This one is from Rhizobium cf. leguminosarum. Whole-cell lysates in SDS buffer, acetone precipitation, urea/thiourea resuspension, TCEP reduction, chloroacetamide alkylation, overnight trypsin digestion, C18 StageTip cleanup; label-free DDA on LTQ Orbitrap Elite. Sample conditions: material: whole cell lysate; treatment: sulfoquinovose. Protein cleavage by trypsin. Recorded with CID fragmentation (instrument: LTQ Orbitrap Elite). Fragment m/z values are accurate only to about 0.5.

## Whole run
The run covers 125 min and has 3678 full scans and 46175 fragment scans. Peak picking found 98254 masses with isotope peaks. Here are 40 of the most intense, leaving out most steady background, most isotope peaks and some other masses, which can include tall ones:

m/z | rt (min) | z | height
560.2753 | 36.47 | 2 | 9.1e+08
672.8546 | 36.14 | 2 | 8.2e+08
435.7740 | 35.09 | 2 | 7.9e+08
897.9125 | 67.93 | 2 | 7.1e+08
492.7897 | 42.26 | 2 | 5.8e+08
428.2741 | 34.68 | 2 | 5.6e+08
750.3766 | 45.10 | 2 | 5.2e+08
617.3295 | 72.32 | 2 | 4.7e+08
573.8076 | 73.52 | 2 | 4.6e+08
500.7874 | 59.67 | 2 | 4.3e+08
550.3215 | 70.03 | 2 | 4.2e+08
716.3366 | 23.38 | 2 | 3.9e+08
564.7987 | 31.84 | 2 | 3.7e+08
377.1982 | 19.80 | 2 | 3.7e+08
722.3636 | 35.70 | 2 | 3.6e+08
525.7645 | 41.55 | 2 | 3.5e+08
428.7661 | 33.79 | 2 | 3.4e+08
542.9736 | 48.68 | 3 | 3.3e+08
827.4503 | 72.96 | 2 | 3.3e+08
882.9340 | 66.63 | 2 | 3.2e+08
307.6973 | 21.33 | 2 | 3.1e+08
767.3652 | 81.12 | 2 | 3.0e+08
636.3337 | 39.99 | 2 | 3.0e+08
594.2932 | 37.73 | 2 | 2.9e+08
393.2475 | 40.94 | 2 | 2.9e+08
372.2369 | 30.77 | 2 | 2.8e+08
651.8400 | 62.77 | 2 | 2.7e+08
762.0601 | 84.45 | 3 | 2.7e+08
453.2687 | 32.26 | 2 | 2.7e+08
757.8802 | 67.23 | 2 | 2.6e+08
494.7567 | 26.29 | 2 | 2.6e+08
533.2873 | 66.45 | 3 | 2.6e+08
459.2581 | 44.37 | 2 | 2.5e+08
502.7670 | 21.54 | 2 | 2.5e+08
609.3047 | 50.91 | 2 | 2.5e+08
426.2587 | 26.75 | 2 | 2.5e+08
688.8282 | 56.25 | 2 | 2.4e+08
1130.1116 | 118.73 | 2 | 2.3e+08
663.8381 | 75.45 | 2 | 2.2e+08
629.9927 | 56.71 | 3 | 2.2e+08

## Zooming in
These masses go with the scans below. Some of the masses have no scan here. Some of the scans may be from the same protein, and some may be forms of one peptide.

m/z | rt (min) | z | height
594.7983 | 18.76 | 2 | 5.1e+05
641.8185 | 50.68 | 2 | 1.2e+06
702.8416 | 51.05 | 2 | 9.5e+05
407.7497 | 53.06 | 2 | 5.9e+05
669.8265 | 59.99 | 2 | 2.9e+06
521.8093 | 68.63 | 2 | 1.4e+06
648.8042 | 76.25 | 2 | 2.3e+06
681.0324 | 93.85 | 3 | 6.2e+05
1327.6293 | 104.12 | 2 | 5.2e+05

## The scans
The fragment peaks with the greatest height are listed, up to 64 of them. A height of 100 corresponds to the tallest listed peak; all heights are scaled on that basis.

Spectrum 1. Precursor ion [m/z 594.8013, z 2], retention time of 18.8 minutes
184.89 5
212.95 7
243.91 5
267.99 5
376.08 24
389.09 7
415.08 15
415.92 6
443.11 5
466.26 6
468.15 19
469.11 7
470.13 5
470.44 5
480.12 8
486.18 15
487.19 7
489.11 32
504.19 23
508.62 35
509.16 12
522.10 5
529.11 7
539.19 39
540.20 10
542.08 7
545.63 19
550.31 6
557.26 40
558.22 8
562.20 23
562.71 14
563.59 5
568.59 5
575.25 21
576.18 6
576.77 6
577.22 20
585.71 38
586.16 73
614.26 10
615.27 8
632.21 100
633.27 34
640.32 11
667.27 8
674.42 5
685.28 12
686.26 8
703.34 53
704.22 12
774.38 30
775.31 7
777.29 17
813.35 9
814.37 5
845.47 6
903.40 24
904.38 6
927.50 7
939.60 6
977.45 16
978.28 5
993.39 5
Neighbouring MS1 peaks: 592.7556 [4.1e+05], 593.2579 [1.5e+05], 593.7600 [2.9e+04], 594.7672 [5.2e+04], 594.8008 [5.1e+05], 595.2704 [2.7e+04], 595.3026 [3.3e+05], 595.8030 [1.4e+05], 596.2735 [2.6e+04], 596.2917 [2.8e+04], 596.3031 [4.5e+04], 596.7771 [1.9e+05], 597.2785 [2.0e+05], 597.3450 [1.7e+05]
Candidate sequences: {"ATIEAAGAQNSR": 0.99}
Source protein: tRNA threonylcarbamoyladenosine biosynthesis protein TsaE (tsaE, A0A7Y2W406, Rhizobium laguerreae)
Labelled peaks: 376.08 is y3; 415.08 is b4; 415.92 is b4 13C; 468.15 is b5-H2O; 469.11 is b5-H2O 13C; 486.18 is b5; 504.19 is y4; 508.62 is y10++; 539.19 is b6-H2O; 540.20 is b6-H2O 13C; 557.26 is b6; 575.25 is y5; 576.18 is y5 13C; 585.71 is p-H2O++; 614.26 is b7; 632.21 is y6; 633.27 is y6 13C; 667.27 is b8-H2O; 685.28 is b8; 703.34 is y7; 704.22 is y7 13C; 774.38 is y8; 775.31 is y8 13C; 813.35 is b9; 814.37 is b9 13C; 903.40 is y9; 904.38 is y9 13C; 927.50 is b10

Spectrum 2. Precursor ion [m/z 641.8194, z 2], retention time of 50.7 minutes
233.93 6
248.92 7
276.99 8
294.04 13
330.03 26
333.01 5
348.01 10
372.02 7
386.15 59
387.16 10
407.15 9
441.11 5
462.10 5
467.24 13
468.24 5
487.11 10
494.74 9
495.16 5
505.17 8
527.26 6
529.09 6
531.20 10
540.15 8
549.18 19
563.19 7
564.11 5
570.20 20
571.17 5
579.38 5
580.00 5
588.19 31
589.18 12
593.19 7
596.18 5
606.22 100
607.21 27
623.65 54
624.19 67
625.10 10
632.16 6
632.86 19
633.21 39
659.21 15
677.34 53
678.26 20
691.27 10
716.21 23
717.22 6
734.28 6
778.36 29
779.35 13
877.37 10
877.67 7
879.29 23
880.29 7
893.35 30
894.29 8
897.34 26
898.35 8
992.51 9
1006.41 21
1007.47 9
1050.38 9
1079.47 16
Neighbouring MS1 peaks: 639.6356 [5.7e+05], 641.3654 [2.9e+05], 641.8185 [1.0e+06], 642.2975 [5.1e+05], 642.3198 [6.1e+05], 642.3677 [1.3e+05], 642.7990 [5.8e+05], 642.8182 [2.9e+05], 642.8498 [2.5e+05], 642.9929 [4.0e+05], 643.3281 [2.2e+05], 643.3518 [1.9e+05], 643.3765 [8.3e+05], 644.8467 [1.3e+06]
Candidate sequences: {"EFLDTAGYPAAK": 0.99}
Source protein: tRNA threonylcarbamoyladenosine biosynthesis protein TsaE (tsaE, A0A7Y2W406, Rhizobium laguerreae)
Labelled peaks: 248.92 is a2; 276.99 is b2; 372.02 is b3-H2O; 386.15 is y4; 387.16 is y4 13C; 487.11 is b4-H2O; 505.17 is b4; 531.20 is y5-H2O; 549.18 is y5; 588.19 is b5-H2O; 589.18 is b5-H2O 13C; 606.22 is y6 or b5; 633.21 is p-H2O++; 659.21 is b6-H2O; 677.34 is y7; 678.26 is y7 13C; 716.21 is b7-H2O; 717.22 is b7-H2O 13C; 734.28 is b7; 778.36 is y8; 779.35 is y8 13C; 879.29 is b8-H2O; 880.29 is b8-H2O 13C; 893.35 is y9; 894.29 is y9 13C; 897.34 is b8; 898.35 is b8 13C; 1006.41 is y10; 1007.47 is y10 13C

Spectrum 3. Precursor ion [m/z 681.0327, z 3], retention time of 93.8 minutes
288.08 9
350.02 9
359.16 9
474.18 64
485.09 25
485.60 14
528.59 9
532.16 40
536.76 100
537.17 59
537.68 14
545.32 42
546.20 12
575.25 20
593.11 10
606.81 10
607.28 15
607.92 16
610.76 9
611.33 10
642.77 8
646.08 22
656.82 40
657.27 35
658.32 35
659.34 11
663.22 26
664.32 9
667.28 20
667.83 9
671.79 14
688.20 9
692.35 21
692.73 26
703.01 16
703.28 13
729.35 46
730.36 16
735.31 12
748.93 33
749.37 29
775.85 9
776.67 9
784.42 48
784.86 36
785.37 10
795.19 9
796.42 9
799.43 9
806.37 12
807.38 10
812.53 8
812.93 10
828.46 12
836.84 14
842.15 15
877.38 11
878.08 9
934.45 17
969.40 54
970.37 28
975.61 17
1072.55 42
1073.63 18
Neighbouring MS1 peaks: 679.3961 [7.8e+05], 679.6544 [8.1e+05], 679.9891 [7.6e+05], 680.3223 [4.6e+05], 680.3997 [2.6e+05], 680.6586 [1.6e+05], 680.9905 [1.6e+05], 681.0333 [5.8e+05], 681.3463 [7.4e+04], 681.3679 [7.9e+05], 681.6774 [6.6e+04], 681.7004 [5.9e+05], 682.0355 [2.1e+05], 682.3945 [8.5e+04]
Candidate sequences: {"VAHLAQDAYPFVAIADALR": 0.90}
Labelled peaks: 288.08 is y2; 359.16 is y3; 474.18 is y4; 485.09 is b9++; 536.76 is y10++; 545.32 is y5; 546.20 is y5 13C; 607.28 is b11++; 656.82 is b12++; 658.32 is y6; 659.34 is y6 13C; 692.35 is b13++; 729.35 is y7; 730.36 is y7 13C; 735.31 is b7; 748.93 is b14++; 784.42 is b15++; 806.37 is b8; 828.46 is y8; 842.15 is b16++; 877.38 is b17++; 934.45 is b18++; 969.40 is b9; 970.37 is b9 13C; 975.61 is y9; 1072.55 is y10; 1073.63 is y10 13C

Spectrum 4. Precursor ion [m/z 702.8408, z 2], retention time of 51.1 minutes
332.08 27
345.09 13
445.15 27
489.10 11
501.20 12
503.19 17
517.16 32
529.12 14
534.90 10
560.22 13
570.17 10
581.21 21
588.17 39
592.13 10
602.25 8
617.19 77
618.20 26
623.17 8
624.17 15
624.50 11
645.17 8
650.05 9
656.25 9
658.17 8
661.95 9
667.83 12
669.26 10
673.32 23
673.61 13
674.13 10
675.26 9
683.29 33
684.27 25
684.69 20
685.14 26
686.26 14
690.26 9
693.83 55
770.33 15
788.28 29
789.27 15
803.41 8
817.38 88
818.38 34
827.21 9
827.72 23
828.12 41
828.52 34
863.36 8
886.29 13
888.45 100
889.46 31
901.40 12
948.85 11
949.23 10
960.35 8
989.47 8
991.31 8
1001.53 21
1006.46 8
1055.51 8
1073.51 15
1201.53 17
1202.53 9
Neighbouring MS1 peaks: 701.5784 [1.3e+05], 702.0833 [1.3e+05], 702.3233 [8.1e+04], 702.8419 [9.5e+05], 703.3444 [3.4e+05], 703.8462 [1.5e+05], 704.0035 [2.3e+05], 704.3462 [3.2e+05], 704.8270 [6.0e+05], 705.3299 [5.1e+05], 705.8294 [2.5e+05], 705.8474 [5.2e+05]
Candidate sequences: {"AGDC(cam)LALSGDLGAGK": 0.65, "AGDC(cam)IALSGDLGAGK": 0.30}
These differ only by I and L, which have the same mass.
Source protein: tRNA threonylcarbamoyladenosine biosynthesis protein TsaE (tsaE, A0A7Y2W406, Rhizobium laguerreae)
Labelled peaks for the first candidate: 332.08 is y4; 445.15 is y5; 489.10 is a5; 501.20 is y11++; 517.16 is b5; 560.22 is y6; 570.17 is b6-H2O; 581.21 is y12++; 588.17 is b6; 617.19 is y7; 618.20 is y7 13C; 658.17 is y14-H2O++; 673.32 is a7; 683.29 is b7-H2O; 693.83 is p-H2O++; 770.33 is b8-H2O; 788.28 is b8; 789.27 is b8 13C; 817.38 is y9; 818.38 is y9 13C; 827.21 is b9-H2O; 888.45 is y10; 889.46 is y10 13C; 960.35 is b10; 1001.53 is y11; 1055.51 is b11-H2O; 1073.51 is b11; 1201.53 is b13; 1202.53 is b13 13C

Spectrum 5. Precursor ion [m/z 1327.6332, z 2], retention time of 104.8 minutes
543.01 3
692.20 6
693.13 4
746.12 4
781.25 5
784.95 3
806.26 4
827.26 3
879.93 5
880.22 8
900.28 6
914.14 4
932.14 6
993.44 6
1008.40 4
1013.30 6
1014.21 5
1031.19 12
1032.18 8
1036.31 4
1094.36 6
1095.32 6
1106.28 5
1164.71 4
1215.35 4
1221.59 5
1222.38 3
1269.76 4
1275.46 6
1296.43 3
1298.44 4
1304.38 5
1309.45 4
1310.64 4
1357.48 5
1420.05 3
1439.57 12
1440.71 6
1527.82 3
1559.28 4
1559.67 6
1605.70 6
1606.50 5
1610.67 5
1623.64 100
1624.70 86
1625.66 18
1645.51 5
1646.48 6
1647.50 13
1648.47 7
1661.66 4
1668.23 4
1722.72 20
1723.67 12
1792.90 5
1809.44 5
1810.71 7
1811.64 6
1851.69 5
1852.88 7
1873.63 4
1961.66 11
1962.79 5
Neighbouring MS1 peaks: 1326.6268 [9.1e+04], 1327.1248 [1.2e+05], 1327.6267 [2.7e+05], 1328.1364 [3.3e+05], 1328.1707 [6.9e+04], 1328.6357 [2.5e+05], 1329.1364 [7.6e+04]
Candidate sequences: {"AMADDEGLEVPSPTFTLVQSYDLR": 0.90}
Source protein: tRNA threonylcarbamoyladenosine biosynthesis protein TsaE (tsaE, A0A7Y2W406, Rhizobium laguerreae)
Labelled peaks: 781.25 is y6; 880.22 is y7; 914.14 is b9-H2O; 932.14 is b9; 993.44 is y8; 1013.30 is b10-H2O; 1031.19 is b10; 1032.18 is b10 13C; 1094.36 is y9; 1215.35 is b12; 1439.57 is y12; 1440.71 is y12 13C; 1605.70 is y14-H2O; 1606.50 is y14-H2O 13C; 1623.64 is y14; 1624.70 is y14 13C; 1661.66 is b16; 1722.72 is y15; 1723.67 is y15 13C; 1851.69 is y16; 1852.88 is y16 13C; 1873.63 is b18

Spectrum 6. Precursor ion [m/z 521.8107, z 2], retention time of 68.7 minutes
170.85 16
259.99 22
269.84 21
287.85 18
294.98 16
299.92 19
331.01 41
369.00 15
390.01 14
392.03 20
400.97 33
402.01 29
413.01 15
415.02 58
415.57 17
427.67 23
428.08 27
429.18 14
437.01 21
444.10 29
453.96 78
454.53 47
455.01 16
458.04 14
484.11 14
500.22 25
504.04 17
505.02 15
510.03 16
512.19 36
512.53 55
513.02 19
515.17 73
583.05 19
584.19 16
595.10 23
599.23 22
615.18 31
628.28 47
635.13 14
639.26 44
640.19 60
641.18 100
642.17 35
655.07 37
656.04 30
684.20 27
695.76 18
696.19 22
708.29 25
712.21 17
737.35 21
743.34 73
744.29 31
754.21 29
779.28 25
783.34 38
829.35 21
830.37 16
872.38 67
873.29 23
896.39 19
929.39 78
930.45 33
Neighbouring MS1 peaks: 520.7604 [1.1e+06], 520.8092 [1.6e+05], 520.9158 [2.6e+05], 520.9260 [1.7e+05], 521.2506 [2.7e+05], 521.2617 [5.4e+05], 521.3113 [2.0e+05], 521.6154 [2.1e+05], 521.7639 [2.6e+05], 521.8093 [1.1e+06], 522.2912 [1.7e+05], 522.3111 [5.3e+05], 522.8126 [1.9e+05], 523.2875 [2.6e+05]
Candidate sequences: {"LGEDLALALK": 0.99}
Source protein: tRNA threonylcarbamoyladenosine biosynthesis protein TsaE (tsaE, A0A7Y2W406, Rhizobium laguerreae)
Labelled peaks: 170.85 is b2; 259.99 is y2; 299.92 is b3; 331.01 is y3; 415.02 is b4; 444.10 is y4; 510.03 is b5-H2O; 512.53 is p-H2O++; 515.17 is y5; 599.23 is b6; 628.28 is y6; 712.21 is b7; 743.34 is y7; 744.29 is y7 13C; 783.34 is b8; 872.38 is y8; 873.29 is y8 13C; 896.39 is b9; 929.39 is y9; 930.45 is y9 13C

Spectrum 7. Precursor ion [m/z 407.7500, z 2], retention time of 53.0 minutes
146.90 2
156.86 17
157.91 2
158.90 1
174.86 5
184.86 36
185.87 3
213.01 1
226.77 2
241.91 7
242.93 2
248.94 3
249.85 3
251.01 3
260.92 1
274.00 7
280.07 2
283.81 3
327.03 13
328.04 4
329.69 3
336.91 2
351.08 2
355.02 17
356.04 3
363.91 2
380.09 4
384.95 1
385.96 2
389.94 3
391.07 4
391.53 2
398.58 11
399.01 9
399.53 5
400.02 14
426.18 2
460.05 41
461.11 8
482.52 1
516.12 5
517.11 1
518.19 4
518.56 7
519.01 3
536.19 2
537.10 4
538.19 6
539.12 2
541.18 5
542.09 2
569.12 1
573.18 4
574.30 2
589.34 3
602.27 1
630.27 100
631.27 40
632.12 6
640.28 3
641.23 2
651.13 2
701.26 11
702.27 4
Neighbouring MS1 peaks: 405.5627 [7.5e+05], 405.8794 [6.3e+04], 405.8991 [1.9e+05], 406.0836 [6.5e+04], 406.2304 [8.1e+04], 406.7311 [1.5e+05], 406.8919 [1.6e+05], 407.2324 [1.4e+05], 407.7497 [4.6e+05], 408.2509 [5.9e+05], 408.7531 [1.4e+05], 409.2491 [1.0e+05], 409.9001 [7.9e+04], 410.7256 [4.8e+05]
Candidate sequences: {"LAGLWVR": 0.99}
Source protein: tRNA threonylcarbamoyladenosine biosynthesis protein TsaE (tsaE, A0A7Y2W406, Rhizobium laguerreae)
Labelled peaks: 156.86 is a2 or y1-H2O; 174.86 is y1; 184.86 is b2; 241.91 is b3; 274.00 is y2; 327.03 is a4; 355.02 is b4; 356.04 is b4 13C; 398.58 is p-H2O++; 460.05 is y3; 461.11 is y3 13C; 541.18 is b5; 542.09 is b5 13C; 573.18 is y4; 574.30 is y4 13C; 630.27 is y5; 631.27 is y5 13C; 640.28 is b6; 641.23 is b6 13C; 701.26 is y6; 702.27 is y6 13C

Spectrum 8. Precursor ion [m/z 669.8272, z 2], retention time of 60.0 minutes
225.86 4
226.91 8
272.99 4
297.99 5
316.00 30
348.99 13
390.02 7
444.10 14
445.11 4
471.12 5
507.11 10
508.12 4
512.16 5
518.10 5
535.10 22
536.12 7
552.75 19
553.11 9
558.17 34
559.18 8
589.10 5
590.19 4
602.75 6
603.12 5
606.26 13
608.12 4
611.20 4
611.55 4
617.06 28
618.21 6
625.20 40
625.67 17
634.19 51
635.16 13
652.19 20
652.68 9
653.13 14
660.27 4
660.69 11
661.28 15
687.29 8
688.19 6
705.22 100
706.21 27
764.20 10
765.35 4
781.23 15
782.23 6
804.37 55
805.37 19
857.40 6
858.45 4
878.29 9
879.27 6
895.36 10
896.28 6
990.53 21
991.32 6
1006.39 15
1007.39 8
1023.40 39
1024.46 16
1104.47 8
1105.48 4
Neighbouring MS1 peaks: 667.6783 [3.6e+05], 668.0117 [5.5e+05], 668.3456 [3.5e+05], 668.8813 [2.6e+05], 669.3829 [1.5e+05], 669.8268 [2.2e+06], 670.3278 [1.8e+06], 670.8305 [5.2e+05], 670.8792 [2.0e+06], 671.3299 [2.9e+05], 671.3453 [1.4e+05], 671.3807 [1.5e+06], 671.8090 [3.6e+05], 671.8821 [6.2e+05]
Candidate sequences: {"AYNWVFNKPEA": 0.99}
Source protein: YCII-related domain-containing protein (BA011_18450, A0A1B1CCL2, Rhizobium leguminosarum)
Labelled peaks: 297.99 is y3-H2O; 316.00 is y3; 348.99 is b3; 444.10 is y4; 445.11 is y4 13C; 507.11 is a4; 518.10 is b4-NH3; 535.10 is b4; 536.12 is b4 13C; 552.75 is y9++; 558.17 is y5; 559.18 is y5 13C; 617.06 is b5-NH3; 618.21 is b5-NH3 13C; 625.20 is b10++ or y10-H2O++; 634.19 is b5; 635.16 is b5 13C; 660.69 is p-H2O++; 687.29 is y6-H2O; 705.22 is y6; 706.21 is y6 13C; 764.20 is b6-NH3; 765.35 is b6-NH3 13C; 781.23 is b6; 782.23 is b6 13C; 804.37 is y7; 805.37 is y7 13C; 878.29 is b7-NH3; 879.27 is b7-NH3 13C; 895.36 is b7; 896.28 is b7 13C; 990.53 is y8; 1006.39 is b8-NH3; 1007.39 is b8-NH3 13C; 1023.40 is b8; 1024.46 is b8 13C; 1104.47 is y9; 1105.48 is y9 13C

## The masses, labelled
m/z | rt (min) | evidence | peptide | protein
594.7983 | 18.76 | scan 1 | ATIEAAGAQNSR | tsaE
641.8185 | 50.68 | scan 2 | EFLDTAGYPAAK | tsaE
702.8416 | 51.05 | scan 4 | AGDC(cam)LALSGDLGAGK (I or L uncertain) | tsaE
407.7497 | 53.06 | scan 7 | LAGLWVR | tsaE
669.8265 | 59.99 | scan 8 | AYNWVFNKPEA | YCII-related domain-containing protein (A0A1B1CCL2)
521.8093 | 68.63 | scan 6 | LGEDLALALK | tsaE
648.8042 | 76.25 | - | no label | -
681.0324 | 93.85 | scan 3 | VAHLAQDAYPFVAIADALR | -
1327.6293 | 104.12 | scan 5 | AMADDEGLEVPSPTFTLVQSYDLR | tsaE

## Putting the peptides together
- Scans 1, 2, 4, 5, 6 and 7: 6 peptides of tRNA threonylcarbamoyladenosine biosynthesis protein TsaE (tsaE, A0A7Y2W406, Rhizobium laguerreae). These scans cover residues 20-44, 54-77, 138-149, 158-169 and 452-458 of its 505 residues.